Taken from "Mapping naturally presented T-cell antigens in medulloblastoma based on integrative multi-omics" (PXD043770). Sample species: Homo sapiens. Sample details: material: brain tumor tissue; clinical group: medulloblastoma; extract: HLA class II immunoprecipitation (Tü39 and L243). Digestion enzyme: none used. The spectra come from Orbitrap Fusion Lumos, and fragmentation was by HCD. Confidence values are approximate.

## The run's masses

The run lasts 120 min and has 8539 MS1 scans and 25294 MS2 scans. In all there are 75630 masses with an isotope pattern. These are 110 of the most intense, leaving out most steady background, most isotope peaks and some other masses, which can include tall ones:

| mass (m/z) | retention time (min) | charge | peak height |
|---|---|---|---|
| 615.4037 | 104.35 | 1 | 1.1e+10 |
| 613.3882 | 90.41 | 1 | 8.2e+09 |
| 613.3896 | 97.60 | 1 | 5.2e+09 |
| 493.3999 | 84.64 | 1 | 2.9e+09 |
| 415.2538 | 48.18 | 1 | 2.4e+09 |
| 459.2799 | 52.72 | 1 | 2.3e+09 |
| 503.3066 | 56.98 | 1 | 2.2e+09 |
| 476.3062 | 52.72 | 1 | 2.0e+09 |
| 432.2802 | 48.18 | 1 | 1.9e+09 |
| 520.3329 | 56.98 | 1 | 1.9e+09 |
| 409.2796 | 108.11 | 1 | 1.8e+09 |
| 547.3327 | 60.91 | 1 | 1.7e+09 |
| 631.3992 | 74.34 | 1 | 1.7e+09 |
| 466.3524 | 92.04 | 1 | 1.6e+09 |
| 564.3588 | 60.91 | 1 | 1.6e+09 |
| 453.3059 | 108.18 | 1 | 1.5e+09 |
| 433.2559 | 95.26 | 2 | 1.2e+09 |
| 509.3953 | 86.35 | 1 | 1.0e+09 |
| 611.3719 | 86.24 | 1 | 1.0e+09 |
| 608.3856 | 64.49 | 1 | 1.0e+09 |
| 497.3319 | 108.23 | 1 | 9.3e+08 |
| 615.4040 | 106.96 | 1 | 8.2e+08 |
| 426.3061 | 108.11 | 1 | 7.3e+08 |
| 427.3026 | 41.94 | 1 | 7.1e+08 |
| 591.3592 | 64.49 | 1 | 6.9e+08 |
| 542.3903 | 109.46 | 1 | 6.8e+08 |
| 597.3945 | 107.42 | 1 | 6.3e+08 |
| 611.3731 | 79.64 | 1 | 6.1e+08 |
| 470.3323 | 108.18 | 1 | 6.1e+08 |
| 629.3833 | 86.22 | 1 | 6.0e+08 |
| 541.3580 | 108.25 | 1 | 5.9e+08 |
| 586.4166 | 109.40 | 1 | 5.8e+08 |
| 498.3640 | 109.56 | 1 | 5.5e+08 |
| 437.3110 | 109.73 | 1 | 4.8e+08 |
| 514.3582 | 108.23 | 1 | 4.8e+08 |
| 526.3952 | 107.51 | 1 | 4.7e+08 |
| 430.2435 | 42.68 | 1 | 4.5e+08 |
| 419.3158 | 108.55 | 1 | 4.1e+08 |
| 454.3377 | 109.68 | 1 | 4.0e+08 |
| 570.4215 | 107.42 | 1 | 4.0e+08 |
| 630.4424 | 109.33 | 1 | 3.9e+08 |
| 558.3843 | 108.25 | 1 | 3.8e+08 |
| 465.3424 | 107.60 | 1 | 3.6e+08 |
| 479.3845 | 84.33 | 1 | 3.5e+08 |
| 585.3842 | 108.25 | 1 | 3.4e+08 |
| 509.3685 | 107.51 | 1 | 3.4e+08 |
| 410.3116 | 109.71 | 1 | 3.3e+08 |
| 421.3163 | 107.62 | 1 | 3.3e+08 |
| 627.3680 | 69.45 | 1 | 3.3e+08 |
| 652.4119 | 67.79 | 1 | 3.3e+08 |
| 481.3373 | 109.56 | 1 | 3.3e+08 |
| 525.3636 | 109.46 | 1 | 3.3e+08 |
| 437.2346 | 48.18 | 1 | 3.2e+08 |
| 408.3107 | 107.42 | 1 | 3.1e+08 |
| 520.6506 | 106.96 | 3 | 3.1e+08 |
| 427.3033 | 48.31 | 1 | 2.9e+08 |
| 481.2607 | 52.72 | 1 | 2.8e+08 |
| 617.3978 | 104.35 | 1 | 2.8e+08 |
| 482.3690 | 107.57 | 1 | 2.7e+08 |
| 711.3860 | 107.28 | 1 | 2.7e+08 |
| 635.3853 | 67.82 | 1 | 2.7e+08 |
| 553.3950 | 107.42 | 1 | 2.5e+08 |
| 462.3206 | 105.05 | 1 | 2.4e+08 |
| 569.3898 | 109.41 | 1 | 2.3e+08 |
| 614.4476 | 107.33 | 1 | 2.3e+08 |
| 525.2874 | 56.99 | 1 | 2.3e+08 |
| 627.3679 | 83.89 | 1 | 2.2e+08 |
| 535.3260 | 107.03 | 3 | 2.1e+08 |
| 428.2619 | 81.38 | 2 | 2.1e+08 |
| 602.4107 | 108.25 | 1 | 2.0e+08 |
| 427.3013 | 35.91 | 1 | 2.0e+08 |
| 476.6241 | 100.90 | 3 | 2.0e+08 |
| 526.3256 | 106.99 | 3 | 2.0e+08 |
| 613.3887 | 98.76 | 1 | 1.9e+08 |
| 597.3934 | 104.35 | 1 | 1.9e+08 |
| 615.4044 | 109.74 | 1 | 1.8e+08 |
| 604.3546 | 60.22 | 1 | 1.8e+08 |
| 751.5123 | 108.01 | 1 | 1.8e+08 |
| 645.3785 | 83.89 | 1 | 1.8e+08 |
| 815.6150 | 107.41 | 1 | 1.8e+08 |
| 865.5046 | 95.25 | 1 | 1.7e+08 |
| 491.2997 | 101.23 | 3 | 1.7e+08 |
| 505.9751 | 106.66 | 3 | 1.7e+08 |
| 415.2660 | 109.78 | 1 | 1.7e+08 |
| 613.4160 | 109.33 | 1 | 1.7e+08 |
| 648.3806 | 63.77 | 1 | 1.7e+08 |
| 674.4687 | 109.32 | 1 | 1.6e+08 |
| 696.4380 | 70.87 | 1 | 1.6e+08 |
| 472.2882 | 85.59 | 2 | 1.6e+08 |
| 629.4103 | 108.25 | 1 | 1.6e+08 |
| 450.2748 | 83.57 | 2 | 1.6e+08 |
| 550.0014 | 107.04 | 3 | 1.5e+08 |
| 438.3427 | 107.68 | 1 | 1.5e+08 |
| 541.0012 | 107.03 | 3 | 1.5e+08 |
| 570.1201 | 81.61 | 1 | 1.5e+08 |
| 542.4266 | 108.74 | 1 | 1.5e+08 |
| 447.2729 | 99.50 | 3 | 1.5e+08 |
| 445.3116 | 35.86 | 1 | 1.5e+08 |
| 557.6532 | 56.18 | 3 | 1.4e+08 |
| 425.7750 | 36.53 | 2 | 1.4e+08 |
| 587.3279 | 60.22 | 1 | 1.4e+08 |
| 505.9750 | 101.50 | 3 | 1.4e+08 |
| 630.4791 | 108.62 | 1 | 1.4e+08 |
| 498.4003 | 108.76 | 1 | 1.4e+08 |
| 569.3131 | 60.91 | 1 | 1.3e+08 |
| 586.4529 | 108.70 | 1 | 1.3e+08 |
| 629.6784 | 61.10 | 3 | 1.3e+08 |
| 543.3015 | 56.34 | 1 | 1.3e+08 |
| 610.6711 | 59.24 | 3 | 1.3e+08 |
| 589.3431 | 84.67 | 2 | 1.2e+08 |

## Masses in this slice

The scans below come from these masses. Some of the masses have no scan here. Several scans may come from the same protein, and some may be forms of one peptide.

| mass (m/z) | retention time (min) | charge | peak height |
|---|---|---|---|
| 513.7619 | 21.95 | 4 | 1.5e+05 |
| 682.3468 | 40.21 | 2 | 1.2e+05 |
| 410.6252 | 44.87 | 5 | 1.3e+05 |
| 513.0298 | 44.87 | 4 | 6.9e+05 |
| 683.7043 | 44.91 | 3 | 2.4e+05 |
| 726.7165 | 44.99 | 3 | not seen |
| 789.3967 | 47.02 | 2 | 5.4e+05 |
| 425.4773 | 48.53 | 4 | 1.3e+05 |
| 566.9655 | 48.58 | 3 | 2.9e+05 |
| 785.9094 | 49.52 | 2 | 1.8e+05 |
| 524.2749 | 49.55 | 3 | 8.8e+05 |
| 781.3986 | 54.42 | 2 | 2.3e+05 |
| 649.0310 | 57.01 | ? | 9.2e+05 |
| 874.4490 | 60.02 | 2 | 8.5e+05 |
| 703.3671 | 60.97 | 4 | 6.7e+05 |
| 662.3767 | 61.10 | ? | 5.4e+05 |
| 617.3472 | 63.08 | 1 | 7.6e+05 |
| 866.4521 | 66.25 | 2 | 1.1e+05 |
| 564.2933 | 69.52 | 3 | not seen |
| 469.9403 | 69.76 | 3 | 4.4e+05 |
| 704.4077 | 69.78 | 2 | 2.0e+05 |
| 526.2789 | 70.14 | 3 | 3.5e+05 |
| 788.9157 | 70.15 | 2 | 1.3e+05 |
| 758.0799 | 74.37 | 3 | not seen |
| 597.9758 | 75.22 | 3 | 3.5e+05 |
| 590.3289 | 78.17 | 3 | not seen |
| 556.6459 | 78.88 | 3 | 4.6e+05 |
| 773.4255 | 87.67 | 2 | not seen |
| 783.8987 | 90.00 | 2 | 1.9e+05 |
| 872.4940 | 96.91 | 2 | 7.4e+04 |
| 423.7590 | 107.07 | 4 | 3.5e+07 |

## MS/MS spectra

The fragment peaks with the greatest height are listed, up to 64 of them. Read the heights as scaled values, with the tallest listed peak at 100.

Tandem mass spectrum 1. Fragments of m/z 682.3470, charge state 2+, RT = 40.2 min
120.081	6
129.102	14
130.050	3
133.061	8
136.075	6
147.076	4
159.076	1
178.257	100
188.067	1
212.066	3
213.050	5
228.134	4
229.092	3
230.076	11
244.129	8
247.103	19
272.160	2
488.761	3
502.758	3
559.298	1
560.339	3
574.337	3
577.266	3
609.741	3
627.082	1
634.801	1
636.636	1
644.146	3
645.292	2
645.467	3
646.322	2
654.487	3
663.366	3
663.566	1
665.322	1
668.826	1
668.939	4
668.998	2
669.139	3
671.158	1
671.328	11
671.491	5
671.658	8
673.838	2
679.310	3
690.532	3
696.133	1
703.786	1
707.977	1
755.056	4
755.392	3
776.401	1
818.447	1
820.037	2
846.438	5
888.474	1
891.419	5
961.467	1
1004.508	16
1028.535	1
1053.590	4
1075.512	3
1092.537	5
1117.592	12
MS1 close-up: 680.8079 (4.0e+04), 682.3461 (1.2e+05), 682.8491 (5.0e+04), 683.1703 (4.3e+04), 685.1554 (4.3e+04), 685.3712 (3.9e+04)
ID: TGIGM[+15.9949]TKADLINN
Estimated confidence: 0.99
Alternative assignments: none found
Protein: Heat shock protein HSP 90-alpha (HSP90AA1, P07900) (or a close relative)
Matched peaks: 133.061 = y1, 159.076 = b2, 228.134 = GIG internal, 229.092 = y2-H2O, 230.076 = y2-NH3, 247.103 = y2, 272.160 = b3, 502.758 = b10 2+, 559.298 = b11 2+, 577.266 = b6, 673.838 = p-NH3 2+, 776.401 = b8, 888.474 = y8, 891.419 = b9, 1004.508 = b10, 1028.535 = y10-CH4SO, 1053.590 = b11-CH4SO, 1075.512 = y10-NH3, 1092.537 = y10, 1117.592 = b11

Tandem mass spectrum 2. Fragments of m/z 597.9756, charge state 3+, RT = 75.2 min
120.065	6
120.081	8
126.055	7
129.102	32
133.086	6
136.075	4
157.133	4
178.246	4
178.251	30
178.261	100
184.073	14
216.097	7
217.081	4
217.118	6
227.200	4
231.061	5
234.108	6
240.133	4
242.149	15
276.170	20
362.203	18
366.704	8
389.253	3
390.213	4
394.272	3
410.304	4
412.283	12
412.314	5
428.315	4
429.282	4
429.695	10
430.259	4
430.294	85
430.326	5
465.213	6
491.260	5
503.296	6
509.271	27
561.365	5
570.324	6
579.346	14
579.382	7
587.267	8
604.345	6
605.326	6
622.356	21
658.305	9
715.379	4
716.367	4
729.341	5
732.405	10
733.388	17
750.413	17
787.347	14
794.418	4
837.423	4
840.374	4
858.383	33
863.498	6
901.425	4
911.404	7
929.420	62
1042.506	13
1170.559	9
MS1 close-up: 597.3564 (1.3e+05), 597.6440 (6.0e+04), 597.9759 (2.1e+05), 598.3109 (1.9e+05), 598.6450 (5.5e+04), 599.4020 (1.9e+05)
ID: DDEKVAEAALQIFKNT
Estimated confidence: 0.99
Alternative assignments: none found
Protein: Sister chromatid cohesion protein PDS5 homolog B (PDS5B, Q9NTI5)
Matched peaks: 120.065 = y1, 120.081 = Imm-F, 216.097 = y2-H2O, 217.081 = y2-NH3, 231.061 = b2, 234.108 = y2, 242.149 = LQ internal, 276.170 = FK internal, 362.203 = y3, 366.704 = y6-H2O 2+, 389.253 = IFK internal, 390.213 = FKN internal, 429.695 = b8 2+, 465.213 = b9 2+, 491.260 = y4-H2O, 503.296 = IFKN internal, 509.271 = y4, 587.267 = b5, 604.345 = y5-H2O, 605.326 = y5-NH3, 622.356 = y5, 658.305 = b6, 732.405 = y6-H2O, 733.388 = y6-NH3, 750.413 = y6, 787.347 = b7, 840.374 = b8-H2O, 858.383 = b8, 863.498 = y7, 901.425 = a9, 911.404 = b9-H2O, 929.420 = b9, 1042.506 = b10, 1170.559 = b11

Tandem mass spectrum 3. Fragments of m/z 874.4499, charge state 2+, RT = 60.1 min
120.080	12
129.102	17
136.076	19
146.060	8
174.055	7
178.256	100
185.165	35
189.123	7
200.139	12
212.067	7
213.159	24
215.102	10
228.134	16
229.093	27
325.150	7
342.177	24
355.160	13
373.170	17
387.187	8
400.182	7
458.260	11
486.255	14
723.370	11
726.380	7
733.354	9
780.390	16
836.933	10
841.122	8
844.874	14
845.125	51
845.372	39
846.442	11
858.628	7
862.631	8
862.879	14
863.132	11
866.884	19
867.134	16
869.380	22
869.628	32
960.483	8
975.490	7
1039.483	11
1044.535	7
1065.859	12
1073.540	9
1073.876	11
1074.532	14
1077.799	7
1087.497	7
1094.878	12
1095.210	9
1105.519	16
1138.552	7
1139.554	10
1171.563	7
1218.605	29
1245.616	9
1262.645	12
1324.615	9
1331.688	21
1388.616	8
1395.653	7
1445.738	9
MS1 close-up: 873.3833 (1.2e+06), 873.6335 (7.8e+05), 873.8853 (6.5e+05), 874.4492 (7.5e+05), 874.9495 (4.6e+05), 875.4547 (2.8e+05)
ID: VDTGIGM[+15.9949]TKADLINNLG
Estimated confidence: 0.99
Alternative assignments: none found
Protein: Heat shock protein HSP 90-alpha (HSP90AA1, P07900) (or a close relative)
Matched peaks: 189.123 = y2, 215.102 = b2, 228.134 = GIG internal, 342.177 = INN internal, 355.160 = b4-H2O, 373.170 = b4, 387.187 = DTGI internal, 400.182 = y4-NH3, 458.260 = a5, 486.255 = b5, 723.370 = b14 2+, 780.390 = b15 2+, 836.933 = b16 2+, 1087.497 = b11-H2O, 1105.519 = b11, 1218.605 = b12, 1245.616 = y12-NH3, 1262.645 = y12, 1331.688 = b13, 1445.738 = b14

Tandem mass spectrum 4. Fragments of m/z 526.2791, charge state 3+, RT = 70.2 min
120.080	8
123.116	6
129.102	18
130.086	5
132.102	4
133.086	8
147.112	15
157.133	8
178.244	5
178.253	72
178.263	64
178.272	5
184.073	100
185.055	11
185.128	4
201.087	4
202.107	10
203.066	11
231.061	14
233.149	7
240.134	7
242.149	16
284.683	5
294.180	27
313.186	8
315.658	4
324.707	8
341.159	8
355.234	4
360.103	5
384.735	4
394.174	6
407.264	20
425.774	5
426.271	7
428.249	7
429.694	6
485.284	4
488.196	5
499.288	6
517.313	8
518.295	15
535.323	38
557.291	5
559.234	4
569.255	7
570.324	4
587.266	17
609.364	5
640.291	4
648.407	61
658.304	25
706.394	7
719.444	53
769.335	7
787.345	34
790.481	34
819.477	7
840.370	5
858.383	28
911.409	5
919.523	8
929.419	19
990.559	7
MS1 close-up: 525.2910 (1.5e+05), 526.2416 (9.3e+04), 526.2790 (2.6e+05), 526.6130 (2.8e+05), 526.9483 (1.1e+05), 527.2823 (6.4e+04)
Against scan 2, this peptide measures about 215.09 Da lighter. Shared peaks include scan 2's b2, b5, b6, b7, b8, b8 2+ and b9. Shifted by that mass: that scan's y3 to 147.112 (y1 here), y4 to 294.180 (y2 here), y5 to 407.264 (y3 here), y6 to 535.323 (y4 here), y7 to 648.407 (y5 here).
ID: DDEKVAEAALQIFK
Estimated confidence: 0.99
Alternative assignments: none found
Protein: Sister chromatid cohesion protein PDS5 homolog B (PDS5B, Q9NTI5)
Matched peaks: 120.080 = Imm-F, 129.102 = y1-H2O, 130.086 = y1-NH3, 147.112 = y1, 157.133 = AL-CO internal, 185.128 = AL internal, 201.087 = AE internal, 203.066 = a2, 231.061 = b2, 242.149 = LQ internal, 294.180 = y2, 313.186 = ALQ internal, 324.707 = y5 2+, 355.234 = LQI internal, 360.103 = b3, 394.174 = b7 2+, 407.264 = y3, 426.271 = ALQI internal, 428.249 = EKVA internal, 429.694 = b8 2+, 488.196 = b4, 517.313 = y4-H2O, 518.295 = y4-NH3, 535.323 = y4, 569.255 = b5-H2O, 587.266 = b5, 609.364 = y11 2+, 640.291 = b6-H2O, 648.407 = y5, 658.304 = b6, 719.444 = y6, 769.335 = b7-H2O, 787.345 = b7, 790.481 = y7, 840.370 = b8-H2O, 858.383 = b8, 911.409 = b9-H2O, 919.523 = y8, 929.419 = b9, 990.559 = y9

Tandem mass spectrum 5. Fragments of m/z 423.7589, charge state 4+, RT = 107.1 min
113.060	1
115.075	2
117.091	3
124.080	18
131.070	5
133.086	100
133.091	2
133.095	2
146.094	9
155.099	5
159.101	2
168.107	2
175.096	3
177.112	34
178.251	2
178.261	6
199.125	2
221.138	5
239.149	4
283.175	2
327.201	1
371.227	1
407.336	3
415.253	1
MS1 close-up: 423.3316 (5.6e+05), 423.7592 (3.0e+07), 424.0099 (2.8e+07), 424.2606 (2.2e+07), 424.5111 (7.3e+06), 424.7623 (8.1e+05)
ID: unknown

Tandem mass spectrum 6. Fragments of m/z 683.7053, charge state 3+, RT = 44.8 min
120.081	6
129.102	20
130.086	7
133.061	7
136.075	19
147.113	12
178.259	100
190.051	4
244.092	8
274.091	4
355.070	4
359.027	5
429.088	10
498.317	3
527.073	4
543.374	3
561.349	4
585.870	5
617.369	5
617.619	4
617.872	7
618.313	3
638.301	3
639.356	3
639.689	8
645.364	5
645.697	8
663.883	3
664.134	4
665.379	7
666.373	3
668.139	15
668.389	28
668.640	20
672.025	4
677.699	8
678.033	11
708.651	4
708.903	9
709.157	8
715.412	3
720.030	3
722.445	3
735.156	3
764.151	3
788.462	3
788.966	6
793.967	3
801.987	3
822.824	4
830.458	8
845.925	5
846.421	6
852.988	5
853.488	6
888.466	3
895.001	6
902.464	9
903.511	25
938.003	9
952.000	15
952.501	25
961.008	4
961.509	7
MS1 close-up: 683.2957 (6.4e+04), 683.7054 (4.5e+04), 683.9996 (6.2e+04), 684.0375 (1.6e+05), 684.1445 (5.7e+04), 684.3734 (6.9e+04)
ID: DQTEYLEERRIKEIVK
Estimated confidence: 0.90
Alternative assignments: none found
Protein: Heat shock protein HSP 90-alpha (HSP90AA1, P07900)
Matched peaks: 129.102 = y1-H2O, 130.086 = y1-NH3, 136.075 = Imm-Y, 147.113 = y1, 244.092 = b2, 585.870 = y9 2+, 645.364 = y15 3+, 645.697 = y15 3+ isotope, 677.699 = p-H2O 3+, 678.033 = p-NH3 3+, 788.462 = y12 2+, 788.966 = y12 2+ isotope, 845.925 = b13 2+, 846.421 = b13 2+ isotope, 852.988 = y13 2+, 853.488 = y13 2+ isotope, 895.001 = y14-NH3 2+, 902.464 = b14 2+, 903.511 = y14 2+, 952.000 = b15 2+, 952.501 = b15 2+ isotope

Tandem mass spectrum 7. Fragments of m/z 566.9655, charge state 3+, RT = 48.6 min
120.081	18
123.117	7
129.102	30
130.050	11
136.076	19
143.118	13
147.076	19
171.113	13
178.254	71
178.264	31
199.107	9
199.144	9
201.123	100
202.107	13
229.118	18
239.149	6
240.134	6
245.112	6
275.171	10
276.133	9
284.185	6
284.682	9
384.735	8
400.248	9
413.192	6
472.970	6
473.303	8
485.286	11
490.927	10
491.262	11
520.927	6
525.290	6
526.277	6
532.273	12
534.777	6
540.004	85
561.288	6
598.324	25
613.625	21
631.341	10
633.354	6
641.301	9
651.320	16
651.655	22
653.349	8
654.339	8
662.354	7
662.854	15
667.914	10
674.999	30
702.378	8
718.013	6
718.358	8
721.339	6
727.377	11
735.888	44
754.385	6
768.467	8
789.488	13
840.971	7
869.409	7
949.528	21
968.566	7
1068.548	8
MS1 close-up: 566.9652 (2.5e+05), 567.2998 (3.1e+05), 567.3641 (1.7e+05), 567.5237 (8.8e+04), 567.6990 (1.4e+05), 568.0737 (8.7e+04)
ID: DIFQHLDKAVEQKQ
Estimated confidence: 0.99
Alternative assignments: none found
Protein: Multiple inositol polyphosphate phosphatase 1 (MINPP1, Q9UNW1)
Matched peaks: 120.081 = Imm-F, 130.050 = y1-NH3, 147.076 = y1, 201.123 = a2, 229.118 = b2, 275.171 = y2, 413.192 = FQH internal, 490.927 = y12 3+, 491.262 = y12 3+ isotope, 526.277 = IFQH internal, 532.273 = y4, 534.777 = b9 2+, 561.288 = p-NH3 3+, 598.324 = y10 2+, 631.341 = y5, 641.301 = b5, 653.349 = y11-H2O 2+, 662.354 = y11 2+, 702.378 = y6, 727.377 = y12-NH3 2+, 735.888 = y12 2+, 754.385 = b6, 869.409 = b7, 1068.548 = b9

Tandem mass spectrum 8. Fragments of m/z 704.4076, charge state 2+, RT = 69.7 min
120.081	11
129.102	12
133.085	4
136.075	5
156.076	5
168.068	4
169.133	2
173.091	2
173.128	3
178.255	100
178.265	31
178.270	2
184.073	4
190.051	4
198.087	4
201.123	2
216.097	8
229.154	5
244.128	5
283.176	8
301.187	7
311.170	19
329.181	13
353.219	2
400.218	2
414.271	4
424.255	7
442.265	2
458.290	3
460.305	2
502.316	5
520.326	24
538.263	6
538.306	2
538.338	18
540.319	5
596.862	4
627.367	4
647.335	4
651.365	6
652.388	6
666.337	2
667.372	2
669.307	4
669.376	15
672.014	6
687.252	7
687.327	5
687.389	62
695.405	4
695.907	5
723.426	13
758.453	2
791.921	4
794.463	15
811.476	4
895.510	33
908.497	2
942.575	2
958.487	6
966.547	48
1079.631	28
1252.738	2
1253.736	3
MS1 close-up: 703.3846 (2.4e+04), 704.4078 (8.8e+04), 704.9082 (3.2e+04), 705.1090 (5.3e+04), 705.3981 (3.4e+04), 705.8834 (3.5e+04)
ID: GASILATAANLLRH
Estimated confidence: 0.99
Alternative assignments: none found
Protein: Transmembrane protein 127 (TMEM127, O75204)
Matched peaks: 156.076 = y1, 198.087 = b3-H2O, 216.097 = b3, 244.128 = ATA internal, 301.187 = a4, 311.170 = b4-H2O, 329.181 = b4, 414.271 = a5, 424.255 = b5-H2O, 442.265 = b5, 540.319 = y10 2+, 596.862 = y11 2+, 652.388 = y5, 667.372 = b8-H2O, 695.405 = p-H2O 2+, 695.907 = p-H2O 2+ isotope, 723.426 = y6, 794.463 = y7, 895.510 = y8, 966.547 = y9, 1079.631 = y10, 1252.738 = b13

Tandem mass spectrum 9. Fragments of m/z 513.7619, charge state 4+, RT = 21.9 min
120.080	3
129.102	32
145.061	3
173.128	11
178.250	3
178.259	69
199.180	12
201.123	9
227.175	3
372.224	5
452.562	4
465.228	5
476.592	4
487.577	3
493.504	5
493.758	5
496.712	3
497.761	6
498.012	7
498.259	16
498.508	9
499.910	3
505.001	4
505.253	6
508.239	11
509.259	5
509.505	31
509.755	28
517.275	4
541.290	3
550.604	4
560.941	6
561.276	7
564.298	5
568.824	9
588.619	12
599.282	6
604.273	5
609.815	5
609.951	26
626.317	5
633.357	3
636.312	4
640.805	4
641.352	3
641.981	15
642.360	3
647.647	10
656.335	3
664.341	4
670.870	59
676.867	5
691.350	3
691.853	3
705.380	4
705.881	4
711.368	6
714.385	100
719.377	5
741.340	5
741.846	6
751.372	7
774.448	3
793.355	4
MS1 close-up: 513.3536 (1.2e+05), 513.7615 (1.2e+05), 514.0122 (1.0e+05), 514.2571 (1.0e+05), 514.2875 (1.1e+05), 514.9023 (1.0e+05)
ID: KKDAKSNYKM[+15.9949]MFVKSSGS
Estimated confidence: 0.45
Alternative assignments: KKDAKSNYKMM[+15.9949]FVKSSGS 0.45
Positional isomers that this scan does not fully resolve.
Protein: Small acidic protein (SMAP, O00193)
Matched peaks for the leading candidate: 120.080 = Imm-F, 129.102 = b2 2+, 145.061 = y2-H2O, 372.224 = b3, 465.228 = y5, 497.761 = p-CH4SO 4+, 498.012 = p-CH4SO 4+ isotope, 509.259 = p-H2O 4+, 509.505 = p-NH3 4+, 509.755 = p-NH3 4+ isotope, 560.941 = y15 3+, 561.276 = y15 3+ isotope, 564.298 = y6, 599.282 = y16 3+, 640.805 = y11 2+, 641.981 = y17 3+, 711.368 = y7, 741.340 = y13 2+, 741.846 = y13 2+ isotope

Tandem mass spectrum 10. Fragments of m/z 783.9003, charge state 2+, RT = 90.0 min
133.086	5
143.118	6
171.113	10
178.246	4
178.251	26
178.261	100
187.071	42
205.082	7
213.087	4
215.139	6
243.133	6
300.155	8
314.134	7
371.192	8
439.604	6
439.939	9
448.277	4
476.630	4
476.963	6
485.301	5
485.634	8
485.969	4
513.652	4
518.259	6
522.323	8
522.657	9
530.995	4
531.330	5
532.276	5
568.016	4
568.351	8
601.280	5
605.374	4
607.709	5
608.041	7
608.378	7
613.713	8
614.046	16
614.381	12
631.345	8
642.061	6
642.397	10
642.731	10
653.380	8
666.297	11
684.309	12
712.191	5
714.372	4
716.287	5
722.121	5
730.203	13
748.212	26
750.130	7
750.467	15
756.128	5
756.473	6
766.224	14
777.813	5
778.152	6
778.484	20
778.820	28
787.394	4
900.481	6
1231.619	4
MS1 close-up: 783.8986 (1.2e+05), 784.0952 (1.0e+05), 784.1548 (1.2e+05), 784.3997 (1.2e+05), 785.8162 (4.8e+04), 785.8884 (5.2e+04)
ID: VAEAFLSSLTETIEG
Estimated confidence: 0.90
Alternative assignments: none found
Protein: Complement factor B (CFB, P00751)
Matched peaks: 143.118 = a2, 171.113 = b2, 187.071 = y2-H2O, 205.082 = y2, 300.155 = b3, 371.192 = b4, 518.259 = b5, 631.345 = b6, 787.394 = b8-H2O, 900.481 = b9-H2O, 1231.619 = b12-H2O

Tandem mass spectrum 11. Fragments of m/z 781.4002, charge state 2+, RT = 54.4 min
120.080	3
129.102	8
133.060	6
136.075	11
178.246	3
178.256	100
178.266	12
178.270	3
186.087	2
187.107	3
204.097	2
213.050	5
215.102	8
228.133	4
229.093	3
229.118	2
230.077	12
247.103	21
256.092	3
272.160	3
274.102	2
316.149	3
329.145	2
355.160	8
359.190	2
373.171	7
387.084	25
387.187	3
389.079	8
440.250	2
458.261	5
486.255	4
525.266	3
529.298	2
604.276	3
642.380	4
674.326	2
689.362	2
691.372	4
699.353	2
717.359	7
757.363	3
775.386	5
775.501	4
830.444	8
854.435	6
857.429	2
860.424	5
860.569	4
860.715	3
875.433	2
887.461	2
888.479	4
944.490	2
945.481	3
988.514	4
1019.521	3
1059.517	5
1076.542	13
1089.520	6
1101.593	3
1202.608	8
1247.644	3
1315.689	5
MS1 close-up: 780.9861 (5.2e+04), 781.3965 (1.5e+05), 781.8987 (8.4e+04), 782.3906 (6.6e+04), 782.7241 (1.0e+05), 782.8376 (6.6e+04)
Compared with scan 3, the neutral mass is about 186.10 Da lighter. Shared peaks include scan 3's b2, b4 and b5. Moved by the same mass: that scan's y12 to 1076.542 (y10 here).
ID: VDTGIGMTKADLINN
Estimated confidence: 0.99
Alternative assignments: none found
Protein: Heat shock protein HSP 90-alpha (HSP90AA1, P07900) (or a close relative)
Matched peaks: 133.060 = y1, 187.107 = a2, 215.102 = b2, 228.133 = GIG internal, 229.093 = y2-H2O, 230.077 = y2-NH3, 247.103 = y2, 256.092 = DTG-H2O internal, 272.160 = TGI internal, 274.102 = DTG internal, 316.149 = b3, 355.160 = b4-H2O, 373.171 = b4, 387.187 = DTGI internal, 458.261 = a5, 486.255 = b5, 525.266 = b6-H2O, 757.363 = b8-H2O, 888.479 = y8, 1019.521 = y9, 1059.517 = y10-NH3, 1076.542 = y10, 1089.520 = b11, 1202.608 = b12, 1315.689 = b13

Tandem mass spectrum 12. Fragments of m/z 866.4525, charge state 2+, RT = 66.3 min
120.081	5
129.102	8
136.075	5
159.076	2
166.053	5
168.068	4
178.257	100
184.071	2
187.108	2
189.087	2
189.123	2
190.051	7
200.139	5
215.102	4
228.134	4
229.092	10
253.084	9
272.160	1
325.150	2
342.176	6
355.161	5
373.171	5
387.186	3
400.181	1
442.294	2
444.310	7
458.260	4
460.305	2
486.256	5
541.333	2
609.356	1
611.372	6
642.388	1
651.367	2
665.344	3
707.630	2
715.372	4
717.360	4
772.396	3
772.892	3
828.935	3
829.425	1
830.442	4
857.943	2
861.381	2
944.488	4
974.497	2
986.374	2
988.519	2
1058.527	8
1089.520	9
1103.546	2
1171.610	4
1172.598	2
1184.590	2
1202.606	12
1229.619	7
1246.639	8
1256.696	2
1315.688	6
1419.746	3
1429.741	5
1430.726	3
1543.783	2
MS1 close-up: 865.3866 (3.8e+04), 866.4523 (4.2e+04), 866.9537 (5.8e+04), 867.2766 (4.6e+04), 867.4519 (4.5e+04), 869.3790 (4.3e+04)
Against scan 3, the neutral mass is about 15.99 Da lighter. The peaks in common include scan 3's b2, b4, b5 and y2. Moved by the same mass, divided by the ion's charge: scan 3's b11 to 1089.520, b12 to 1202.606, b13 to 1315.688, b14 to 1429.741, b14 2+ to 715.372.
ID: VDTGIGMTKADLINNLG
Estimated confidence: 0.99
Alternative assignments: none found
Protein: Heat shock protein HSP 90-alpha (HSP90AA1, P07900) (or a close relative)
Matched peaks: 187.108 = a2, 189.123 = y2, 215.102 = b2, 228.134 = GIG internal, 272.160 = TGI internal, 342.176 = INN internal, 355.161 = b4-H2O, 373.171 = b4, 387.186 = DTGI internal, 400.181 = y4-NH3, 458.260 = a5, 486.256 = b5, 715.372 = b14 2+, 772.396 = b15 2+, 772.892 = b15 2+ isotope, 828.935 = b16 2+, 857.943 = p-NH3 2+, 974.497 = b10, 1089.520 = b11, 1171.610 = y11-H2O, 1172.598 = y11-NH3, 1184.590 = b12-H2O, 1202.606 = b12, 1229.619 = y12-NH3, 1246.639 = y12, 1315.688 = b13, 1429.741 = b14, 1543.783 = b15

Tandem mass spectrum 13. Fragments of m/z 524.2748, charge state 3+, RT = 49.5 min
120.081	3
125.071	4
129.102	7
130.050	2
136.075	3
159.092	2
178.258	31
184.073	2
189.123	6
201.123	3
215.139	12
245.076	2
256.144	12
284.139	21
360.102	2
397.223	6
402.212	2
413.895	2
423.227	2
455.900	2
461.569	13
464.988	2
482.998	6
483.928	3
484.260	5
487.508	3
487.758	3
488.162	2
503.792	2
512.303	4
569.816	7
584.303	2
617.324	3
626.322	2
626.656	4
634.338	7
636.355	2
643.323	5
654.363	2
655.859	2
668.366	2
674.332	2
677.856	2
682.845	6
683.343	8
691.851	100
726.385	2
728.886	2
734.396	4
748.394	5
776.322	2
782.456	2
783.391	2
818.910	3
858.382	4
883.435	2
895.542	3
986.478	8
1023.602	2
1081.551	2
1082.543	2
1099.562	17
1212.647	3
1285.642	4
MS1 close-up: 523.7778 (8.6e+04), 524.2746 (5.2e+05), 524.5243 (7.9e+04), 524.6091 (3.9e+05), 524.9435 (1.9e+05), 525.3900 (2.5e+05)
ID: PWLKEKLQDEDLG
Estimated confidence: 0.99
Alternative assignments: none found
Protein: Complement factor B (CFB, P00751)
Matched peaks: 159.092 = Imm-W, 189.123 = y2, 245.076 = DE internal, 256.144 = a2, 284.139 = b2, 360.102 = DED internal, 397.223 = b3, 488.162 = QDED internal, 503.792 = b8-NH3 2+, 512.303 = b8 2+, 569.816 = b9 2+, 634.338 = b10 2+, 636.355 = b5-H2O, 654.363 = b5, 682.845 = b11-H2O 2+, 683.343 = b11-NH3 2+, 691.851 = b11 2+, 748.394 = b12 2+, 782.456 = b6, 895.542 = b7, 1023.602 = b8

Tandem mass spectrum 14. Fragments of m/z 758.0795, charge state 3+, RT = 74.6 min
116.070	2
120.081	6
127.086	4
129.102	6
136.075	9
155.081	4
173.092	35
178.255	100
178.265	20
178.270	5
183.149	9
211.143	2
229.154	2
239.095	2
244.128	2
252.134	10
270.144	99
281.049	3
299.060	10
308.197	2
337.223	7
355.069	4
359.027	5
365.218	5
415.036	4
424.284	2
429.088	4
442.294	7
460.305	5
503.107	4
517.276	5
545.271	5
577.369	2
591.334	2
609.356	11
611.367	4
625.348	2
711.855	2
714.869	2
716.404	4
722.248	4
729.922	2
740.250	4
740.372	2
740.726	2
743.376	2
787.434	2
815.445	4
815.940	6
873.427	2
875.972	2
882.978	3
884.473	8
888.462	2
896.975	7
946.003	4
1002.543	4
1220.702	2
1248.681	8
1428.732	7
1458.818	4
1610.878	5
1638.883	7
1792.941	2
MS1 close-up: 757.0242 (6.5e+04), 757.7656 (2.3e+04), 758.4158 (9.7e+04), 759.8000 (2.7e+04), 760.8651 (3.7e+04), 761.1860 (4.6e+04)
ID: GPPIPQNQRFIPINGYPIPPG
Estimated confidence: 0.90
Alternative assignments: none found
Protein: Inactive tyrosine-protein kinase transmembrane receptor ROR1 (ROR1, Q01973)
Matched peaks: 120.081 = Imm-F, 127.086 = a2, 136.075 = Imm-Y, 155.081 = b2, 173.092 = y2, 183.149 = PI-CO internal, 211.143 = PI internal, 252.134 = b3, 270.144 = y3, 308.197 = PPI internal, 337.223 = a4, 365.218 = b4, 545.271 = PINGY internal, 815.445 = b15 2+, 815.940 = b15 2+ isotope, 888.462 = b16-NH3 2+, 896.975 = b16 2+, 946.003 = y17-NH3 2+, 1002.543 = y18-NH3 2+, 1248.681 = b11, 1458.818 = b13, 1792.941 = b16

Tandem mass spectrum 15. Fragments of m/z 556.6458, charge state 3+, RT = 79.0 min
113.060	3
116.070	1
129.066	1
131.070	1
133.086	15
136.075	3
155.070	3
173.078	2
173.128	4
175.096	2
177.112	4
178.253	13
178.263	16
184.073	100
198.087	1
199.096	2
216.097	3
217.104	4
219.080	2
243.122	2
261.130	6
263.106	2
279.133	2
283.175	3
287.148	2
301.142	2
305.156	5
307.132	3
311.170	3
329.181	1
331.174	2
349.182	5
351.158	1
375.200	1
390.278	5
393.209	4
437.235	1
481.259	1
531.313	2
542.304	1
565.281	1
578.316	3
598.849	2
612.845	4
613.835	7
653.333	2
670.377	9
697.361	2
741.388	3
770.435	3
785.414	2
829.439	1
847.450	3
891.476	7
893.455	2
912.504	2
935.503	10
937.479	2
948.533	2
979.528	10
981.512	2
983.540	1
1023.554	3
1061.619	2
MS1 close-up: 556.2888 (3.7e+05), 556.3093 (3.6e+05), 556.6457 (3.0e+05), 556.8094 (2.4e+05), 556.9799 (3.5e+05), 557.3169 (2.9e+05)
Relative to scan 8, this peptide measures about 260.11 Da heavier. Shared peaks include scan 8's b3 and b4. Shifted by that mass, divided by the ion's charge: scan 8's y5 to 912.504 (y7 here), y10 2+ to 670.377 (y12 2+ here).
ID: GASILATAANLLRHYP
Estimated confidence: 0.90
Alternative assignments: none found
Protein: Transmembrane protein 127 (TMEM127, O75204)
Matched peaks: 116.070 = y1, 129.066 = b2, 136.075 = Imm-Y, 198.087 = b3-H2O, 216.097 = b3, 279.133 = y2, 311.170 = b4-H2O, 329.181 = b4, 578.316 = y10 2+, 613.835 = y11 2+, 670.377 = y12 2+, 770.435 = y14 2+, 912.504 = y7

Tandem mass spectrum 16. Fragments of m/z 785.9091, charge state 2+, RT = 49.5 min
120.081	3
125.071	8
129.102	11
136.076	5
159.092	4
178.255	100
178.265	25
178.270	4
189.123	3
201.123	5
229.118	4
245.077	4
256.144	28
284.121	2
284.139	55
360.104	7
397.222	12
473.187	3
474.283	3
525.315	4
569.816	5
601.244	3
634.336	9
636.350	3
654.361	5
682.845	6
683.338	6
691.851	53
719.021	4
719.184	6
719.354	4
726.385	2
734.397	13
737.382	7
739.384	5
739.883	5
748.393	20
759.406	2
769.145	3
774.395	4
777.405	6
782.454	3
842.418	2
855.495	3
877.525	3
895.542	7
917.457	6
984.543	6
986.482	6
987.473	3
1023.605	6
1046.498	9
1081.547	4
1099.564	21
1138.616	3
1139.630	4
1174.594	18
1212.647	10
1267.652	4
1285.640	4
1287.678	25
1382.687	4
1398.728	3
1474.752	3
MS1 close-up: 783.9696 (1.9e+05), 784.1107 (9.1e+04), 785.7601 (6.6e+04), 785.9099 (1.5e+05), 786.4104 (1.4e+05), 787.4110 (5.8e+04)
The same neutral mass as scan 13, in a different charge state and at about the same time. Recurring here: that scan's b6, b7, b8, b9 2+, b10 2+, b11 2+, b12 2+ and y2.
ID: PWLKEKLQDEDLG
Estimated confidence: 0.99
Alternative assignments: none found
Protein: Complement factor B (CFB, P00751)
Matched peaks: 159.092 = Imm-W, 189.123 = y2, 201.123 = DL-CO internal, 229.118 = DL internal, 245.077 = DE internal, 256.144 = a2, 284.139 = b2, 360.104 = DED internal, 397.222 = b3, 473.187 = DEDL internal, 525.315 = b4, 569.816 = b9 2+, 634.336 = b10 2+, 636.350 = b5-H2O, 654.361 = b5, 682.845 = b11-H2O 2+, 683.338 = b11-NH3 2+, 691.851 = b11 2+, 737.382 = y12 2+, 739.384 = b12-H2O 2+, 739.883 = b12-NH3 2+, 748.393 = b12 2+, 782.454 = b6, 877.525 = b7-H2O, 895.542 = b7, 917.457 = y8, 1023.605 = b8, 1046.498 = y9, 1138.616 = b9, 1174.594 = y10, 1287.678 = y11, 1382.687 = b11

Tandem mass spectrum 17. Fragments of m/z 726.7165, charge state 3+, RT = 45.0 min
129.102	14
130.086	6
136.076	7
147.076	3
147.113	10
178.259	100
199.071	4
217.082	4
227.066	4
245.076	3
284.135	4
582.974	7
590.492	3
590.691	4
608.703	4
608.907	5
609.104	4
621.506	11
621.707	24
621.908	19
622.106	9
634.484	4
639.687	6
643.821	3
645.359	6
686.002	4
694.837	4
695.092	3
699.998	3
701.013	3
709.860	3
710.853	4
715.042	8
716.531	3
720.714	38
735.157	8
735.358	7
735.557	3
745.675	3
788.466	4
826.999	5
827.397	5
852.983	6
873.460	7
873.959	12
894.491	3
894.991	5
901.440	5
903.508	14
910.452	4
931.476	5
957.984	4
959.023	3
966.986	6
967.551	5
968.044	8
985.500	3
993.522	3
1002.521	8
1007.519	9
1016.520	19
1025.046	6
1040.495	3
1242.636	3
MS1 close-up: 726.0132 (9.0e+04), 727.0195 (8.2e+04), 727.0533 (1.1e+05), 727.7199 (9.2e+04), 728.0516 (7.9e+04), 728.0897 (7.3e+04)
Against scan 6, this peptide measures about 129.03 Da heavier. Shared peaks include scan 6's y1, y12 2+, y13 2+, y14 2+ and y15 3+. Shifted by that mass, divided by the ion's charge: that scan's b13 2+ to 910.452 (b14 2+ here), b14 2+ to 966.986 (b15 2+ here), b15 2+ to 1016.520 (b16 2+ here).
ID: EDQTEYLEERRIKEIVK
Estimated confidence: 0.99
Alternative assignments: none found
Protein: Heat shock protein HSP 90-alpha (HSP90AA1, P07900)
Matched peaks: 129.102 = y1-H2O, 130.086 = y1-NH3, 136.076 = Imm-Y, 147.113 = y1, 217.082 = a2, 227.066 = b2-H2O, 245.076 = b2, 645.359 = y15 3+, 720.714 = p-H2O 3+, 788.466 = y12 2+, 852.983 = y13 2+, 894.991 = y14-NH3 2+, 901.440 = b14-H2O 2+, 903.508 = y14 2+, 910.452 = b14 2+, 957.984 = b15-H2O 2+, 959.023 = y15-NH3 2+, 966.986 = b15 2+, 1007.519 = b16-H2O 2+, 1016.520 = b16 2+, 1025.046 = y16 2+

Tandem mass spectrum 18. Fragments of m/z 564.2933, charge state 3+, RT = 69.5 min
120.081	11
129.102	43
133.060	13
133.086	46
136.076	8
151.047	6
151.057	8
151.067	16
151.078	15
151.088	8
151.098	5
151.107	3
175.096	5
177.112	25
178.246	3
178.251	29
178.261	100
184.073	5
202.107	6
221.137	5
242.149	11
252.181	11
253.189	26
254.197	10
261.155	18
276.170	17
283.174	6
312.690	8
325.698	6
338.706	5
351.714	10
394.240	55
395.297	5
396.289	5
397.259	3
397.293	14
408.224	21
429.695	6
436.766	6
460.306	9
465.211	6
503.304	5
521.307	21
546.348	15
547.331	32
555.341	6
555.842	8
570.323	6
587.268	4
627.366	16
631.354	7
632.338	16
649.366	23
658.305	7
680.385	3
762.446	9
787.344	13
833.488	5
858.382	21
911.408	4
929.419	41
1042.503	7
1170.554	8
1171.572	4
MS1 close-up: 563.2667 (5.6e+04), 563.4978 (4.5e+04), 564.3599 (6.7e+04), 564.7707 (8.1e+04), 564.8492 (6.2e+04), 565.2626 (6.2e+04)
Against scan 2, the neutral mass is about 101.05 Da lighter. The peaks in common include scan 2's b6, b7, b8, b8 2+, b9, b9 2+, b10 and b11. Shifted by that mass: that scan's y2 to 133.060 (y1 here), y3 to 261.155 (y2 here), y4 to 408.224 (y3 here), y5 to 521.307 (y4 here), y6 to 649.366 (y5 here).
ID: DDEKVAEAALQIFKN
Estimated confidence: 0.99
Alternative assignments: none found
Protein: Sister chromatid cohesion protein PDS5 homolog B (PDS5B, Q9NTI5)
Matched peaks: 120.081 = Imm-F, 133.060 = y1, 261.155 = y2, 408.224 = y3, 429.695 = b8 2+, 465.211 = b9 2+, 521.307 = y4, 587.268 = b5, 632.338 = y5-NH3, 649.366 = y5, 658.305 = b6, 762.446 = y6, 787.344 = b7, 833.488 = y7, 858.382 = b8, 911.408 = b9-H2O, 929.419 = b9, 1042.503 = b10, 1170.554 = b11

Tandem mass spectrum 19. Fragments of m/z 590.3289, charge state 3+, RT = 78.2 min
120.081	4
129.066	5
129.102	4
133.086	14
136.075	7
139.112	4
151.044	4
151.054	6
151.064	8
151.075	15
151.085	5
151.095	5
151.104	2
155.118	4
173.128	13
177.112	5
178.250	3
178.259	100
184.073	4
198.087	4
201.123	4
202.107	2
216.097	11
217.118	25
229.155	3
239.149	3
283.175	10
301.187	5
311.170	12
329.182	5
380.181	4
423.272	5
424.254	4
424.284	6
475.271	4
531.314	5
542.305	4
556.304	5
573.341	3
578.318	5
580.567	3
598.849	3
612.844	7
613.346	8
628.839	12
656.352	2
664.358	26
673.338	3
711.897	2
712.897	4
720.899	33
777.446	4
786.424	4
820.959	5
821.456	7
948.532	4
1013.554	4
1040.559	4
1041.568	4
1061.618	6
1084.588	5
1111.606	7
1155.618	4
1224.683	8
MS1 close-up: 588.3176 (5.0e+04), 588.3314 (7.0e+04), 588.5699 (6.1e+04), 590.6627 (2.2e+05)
Against scan 15, this peptide measures about 101.05 Da heavier. The peaks in common include that scan's b2, b3 and b4. Shifted by that mass, divided by the ion's charge: that scan's y1 to 217.118 (y2 here), y2 to 380.181 (y3 here), y7 to 1013.554 (y8 here), y10 2+ to 628.839 (y11 2+ here), y11 2+ to 664.358 (y12 2+ here).
ID: GASILATAANLLRHYPT
Estimated confidence: 0.99
Alternative assignments: none found
Protein: Transmembrane protein 127 (TMEM127, O75204)
Matched peaks: 129.066 = b2, 136.075 = Imm-Y, 198.087 = b3-H2O, 216.097 = b3, 217.118 = y2, 301.187 = a4, 311.170 = b4-H2O, 329.182 = b4, 380.181 = y3, 424.254 = b5-H2O, 578.318 = y10 2+, 628.839 = y11 2+, 664.358 = y12 2+, 673.338 = y5, 711.897 = y13-H2O 2+, 720.899 = y13 2+, 777.446 = y14 2+, 786.424 = y6, 820.959 = y15 2+, 821.456 = y15 2+ isotope, 1013.554 = y8, 1084.588 = y9, 1155.618 = y10

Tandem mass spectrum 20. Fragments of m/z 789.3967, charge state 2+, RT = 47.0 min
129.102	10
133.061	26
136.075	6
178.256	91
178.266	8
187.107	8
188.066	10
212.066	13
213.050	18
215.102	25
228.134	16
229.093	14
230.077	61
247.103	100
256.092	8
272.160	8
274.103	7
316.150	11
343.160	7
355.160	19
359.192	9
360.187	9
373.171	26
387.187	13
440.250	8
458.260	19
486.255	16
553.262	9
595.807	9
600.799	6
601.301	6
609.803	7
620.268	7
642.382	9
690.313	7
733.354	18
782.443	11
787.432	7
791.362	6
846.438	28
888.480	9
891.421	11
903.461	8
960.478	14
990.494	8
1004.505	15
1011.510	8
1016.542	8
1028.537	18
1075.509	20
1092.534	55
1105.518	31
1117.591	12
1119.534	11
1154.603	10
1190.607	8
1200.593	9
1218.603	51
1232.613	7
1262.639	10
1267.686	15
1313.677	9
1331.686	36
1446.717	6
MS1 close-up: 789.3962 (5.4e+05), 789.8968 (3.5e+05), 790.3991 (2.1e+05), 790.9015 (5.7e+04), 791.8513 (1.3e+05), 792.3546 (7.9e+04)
Against scan 11, this peptide measures about 15.99 Da heavier. Shared peaks include that scan's b2, b3, b4, b5, y1, y2 and y8. Shifted by that mass: that scan's b11 to 1105.518, b12 to 1218.603, b13 to 1331.686, y10 to 1092.534.
ID: VDTGIGM[+15.9949]TKADLINN
Estimated confidence: 0.99
Alternative assignments: none found
Protein: Heat shock protein HSP 90-alpha (HSP90AA1, P07900) (or a close relative)
Matched peaks: 133.061 = y1, 187.107 = a2, 215.102 = b2, 228.134 = IN internal, 229.093 = y2-H2O, 230.077 = y2-NH3, 247.103 = y2, 256.092 = DTG-H2O internal, 272.160 = TGI internal, 274.103 = DTG internal, 316.150 = b3, 343.160 = y3-NH3, 355.160 = b4-H2O, 360.187 = y3, 373.171 = b4, 387.187 = DTGI internal, 458.260 = a5, 486.255 = b5, 553.262 = b11 2+, 600.799 = b12-H2O 2+, 601.301 = b12-H2O 2+ isotope, 609.803 = b12 2+, 690.313 = b7, 787.432 = y7, 791.362 = b8, 888.480 = y8, 990.494 = b10, 1028.537 = y10-CH4SO, 1075.509 = y10-NH3, 1092.534 = y10, 1105.518 = b11, 1154.603 = b12-CH4SO, 1190.607 = a12, 1200.593 = b12-H2O, 1218.603 = b12, 1262.639 = y12, 1267.686 = b13-CH4SO, 1313.677 = b13-H2O, 1331.686 = b13

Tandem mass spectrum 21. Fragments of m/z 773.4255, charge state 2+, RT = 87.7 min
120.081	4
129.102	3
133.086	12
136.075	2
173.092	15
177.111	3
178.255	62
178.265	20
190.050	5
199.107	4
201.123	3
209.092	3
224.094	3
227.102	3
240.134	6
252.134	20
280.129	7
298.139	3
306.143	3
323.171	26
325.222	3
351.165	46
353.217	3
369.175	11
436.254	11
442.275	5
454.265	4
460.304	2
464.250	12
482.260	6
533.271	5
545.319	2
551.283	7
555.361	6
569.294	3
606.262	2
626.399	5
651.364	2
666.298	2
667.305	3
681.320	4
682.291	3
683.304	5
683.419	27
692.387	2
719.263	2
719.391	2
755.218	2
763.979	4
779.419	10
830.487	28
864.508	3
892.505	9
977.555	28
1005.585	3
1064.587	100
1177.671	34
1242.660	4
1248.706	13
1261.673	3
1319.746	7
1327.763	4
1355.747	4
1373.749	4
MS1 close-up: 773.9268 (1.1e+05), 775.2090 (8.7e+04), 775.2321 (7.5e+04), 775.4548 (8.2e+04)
ID: EPAAISFFGALRIPG
Estimated confidence: 0.99
Alternative assignments: none found
Protein: Glucose-6-phosphate exchanger SLC37A2 (SLC37A2, Q8TED4)
Matched peaks: 120.081 = Imm-F, 173.092 = y2, 199.107 = a2, 201.123 = IS internal, 209.092 = b2-H2O, 227.102 = b2, 240.134 = PAA internal, 280.129 = b3-H2O, 298.139 = b3, 351.165 = b4-H2O, 353.217 = PAAI internal, 369.175 = b4, 442.275 = y4, 454.265 = a5, 464.250 = b5-H2O, 482.260 = b5, 551.283 = b6-H2O, 555.361 = y5, 569.294 = b6, 626.399 = y6, 683.419 = y7, 830.487 = y8, 977.555 = y9, 1064.587 = y10, 1177.671 = y11, 1242.660 = b12-H2O, 1248.706 = y12, 1319.746 = y13, 1355.747 = b13-H2O, 1373.749 = b13

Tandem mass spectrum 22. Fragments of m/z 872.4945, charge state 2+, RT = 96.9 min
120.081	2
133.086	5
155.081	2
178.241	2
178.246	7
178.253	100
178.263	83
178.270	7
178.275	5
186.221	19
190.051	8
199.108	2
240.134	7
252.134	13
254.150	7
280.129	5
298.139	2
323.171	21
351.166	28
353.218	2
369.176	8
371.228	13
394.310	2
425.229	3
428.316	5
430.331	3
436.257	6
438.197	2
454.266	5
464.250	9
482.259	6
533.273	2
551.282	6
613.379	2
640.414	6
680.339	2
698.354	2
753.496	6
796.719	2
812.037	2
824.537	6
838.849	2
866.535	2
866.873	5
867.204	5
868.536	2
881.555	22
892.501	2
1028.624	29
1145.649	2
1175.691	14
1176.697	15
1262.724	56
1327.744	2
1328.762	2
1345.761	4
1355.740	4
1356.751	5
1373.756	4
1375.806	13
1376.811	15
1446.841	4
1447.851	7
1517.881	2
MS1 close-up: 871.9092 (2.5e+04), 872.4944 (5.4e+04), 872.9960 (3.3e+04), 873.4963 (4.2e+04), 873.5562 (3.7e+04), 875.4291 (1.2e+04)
Relative to scan 21, this peptide measures about 198.14 Da heavier. Shared peaks include that scan's b3, b4, b5 and b13. Moved by the same mass: that scan's y2 to 371.228 (y4 here), y4 to 640.414 (y6 here), y5 to 753.496 (y7 here), y6 to 824.537 (y8 here), y7 to 881.555 (y9 here).
ID: EPAAISFFGALRIPGVV
Estimated confidence: 0.99
Alternative assignments: none found
Protein: Glucose-6-phosphate exchanger SLC37A2 (SLC37A2, Q8TED4)
Matched peaks: 120.081 = Imm-F, 199.108 = a2, 240.134 = PAA internal, 254.150 = PGV internal, 280.129 = b3-H2O, 298.139 = b3, 351.166 = b4-H2O, 353.218 = y4-H2O, 369.176 = b4, 371.228 = y4, 454.266 = a5, 464.250 = b5-H2O, 482.259 = b5, 551.282 = b6-H2O, 640.414 = y6, 698.354 = b7-H2O, 753.496 = y7, 824.537 = y8, 881.555 = y9, 1028.624 = y10, 1175.691 = y11, 1176.697 = y11 isotope, 1262.724 = y12, 1345.761 = a13, 1355.740 = b13-H2O, 1356.751 = b13-H2O isotope, 1373.756 = b13, 1375.806 = y13, 1376.811 = y13 isotope, 1446.841 = y14, 1447.851 = y14 isotope, 1517.881 = y15

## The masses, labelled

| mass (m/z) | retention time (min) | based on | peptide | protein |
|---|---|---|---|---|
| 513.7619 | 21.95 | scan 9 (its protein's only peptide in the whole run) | KKDAKSNYKM[+15.9949]MFVKSSGS (site uncertain) | SMAP (rests on one peptide) |
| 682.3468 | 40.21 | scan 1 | TGIGM[+15.9949]TKADLINN | HSP90AA1 (or a close relative) |
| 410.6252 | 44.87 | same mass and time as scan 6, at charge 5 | DQTEYLEERRIKEIVK | HSP90AA1 |
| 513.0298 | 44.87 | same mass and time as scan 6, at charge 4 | DQTEYLEERRIKEIVK | HSP90AA1 |
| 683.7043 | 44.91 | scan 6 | DQTEYLEERRIKEIVK | HSP90AA1 |
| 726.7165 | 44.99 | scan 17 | EDQTEYLEERRIKEIVK | HSP90AA1 |
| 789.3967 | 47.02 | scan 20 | VDTGIGM[+15.9949]TKADLINN | HSP90AA1 (or a close relative) |
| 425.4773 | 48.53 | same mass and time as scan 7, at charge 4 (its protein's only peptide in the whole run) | DIFQHLDKAVEQKQ | MINPP1 (rests on one peptide) |
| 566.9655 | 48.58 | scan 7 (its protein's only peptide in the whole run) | DIFQHLDKAVEQKQ | MINPP1 (rests on one peptide) |
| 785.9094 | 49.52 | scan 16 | PWLKEKLQDEDLG | CFB |
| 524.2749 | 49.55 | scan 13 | PWLKEKLQDEDLG | CFB |
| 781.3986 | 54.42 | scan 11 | VDTGIGMTKADLINN | HSP90AA1 (or a close relative) |
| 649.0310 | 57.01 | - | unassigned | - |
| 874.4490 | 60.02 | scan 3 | VDTGIGM[+15.9949]TKADLINNLG | HSP90AA1 (or a close relative) |
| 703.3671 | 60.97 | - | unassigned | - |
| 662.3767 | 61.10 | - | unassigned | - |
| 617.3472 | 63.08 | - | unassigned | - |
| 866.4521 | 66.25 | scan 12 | VDTGIGMTKADLINNLG | HSP90AA1 (or a close relative) |
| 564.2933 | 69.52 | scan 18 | DDEKVAEAALQIFKN | PDS5B |
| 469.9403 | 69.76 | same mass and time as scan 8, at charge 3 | GASILATAANLLRH | TMEM127 |
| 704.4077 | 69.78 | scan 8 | GASILATAANLLRH | TMEM127 |
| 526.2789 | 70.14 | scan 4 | DDEKVAEAALQIFK | PDS5B |
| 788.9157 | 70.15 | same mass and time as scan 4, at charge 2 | DDEKVAEAALQIFK | PDS5B |
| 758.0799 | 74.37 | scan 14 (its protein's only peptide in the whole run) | GPPIPQNQRFIPINGYPIPPG | ROR1 (rests on one peptide) |
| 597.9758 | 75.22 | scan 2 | DDEKVAEAALQIFKNT | PDS5B |
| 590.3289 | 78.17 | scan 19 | GASILATAANLLRHYPT | TMEM127 |
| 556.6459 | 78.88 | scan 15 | GASILATAANLLRHYP | TMEM127 |
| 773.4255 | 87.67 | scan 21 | EPAAISFFGALRIPG | SLC37A2 |
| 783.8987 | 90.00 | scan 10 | VAEAFLSSLTETIEG | CFB |
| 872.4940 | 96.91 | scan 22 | EPAAISFFGALRIPGVV | SLC37A2 |
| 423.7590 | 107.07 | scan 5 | probably an ethoxylated polymer, in a series with steps of C2H4O | - |

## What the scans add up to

- Scans 1, 3, 6, 11, 12, 17 and 20: 5 peptides of Heat shock protein HSP 90-alpha (HSP90AA1, P07900). These scans cover residues 92-108 and 192-208 of its 732 residues. 3 of the peptides could also come from a close relative.
- Scans 2, 4 and 18: 3 peptides of Sister chromatid cohesion protein PDS5 homolog B (PDS5B, Q9NTI5). These scans cover residues 680-695 of its 1447 residues.
- Scans 8, 15 and 19: 3 peptides of Transmembrane protein 127 (TMEM127, O75204). These scans cover residues 185-201 of its 238 residues.
- Scans 10, 13 and 16: 2 peptides of Complement factor B (CFB, P00751). These scans cover residues 230-244 and 750-762 of its 764 residues.
- Scans 21 and 22: 2 peptides of Glucose-6-phosphate exchanger SLC37A2 (SLC37A2, Q8TED4). These scans cover residues 282-298 of its 501 residues.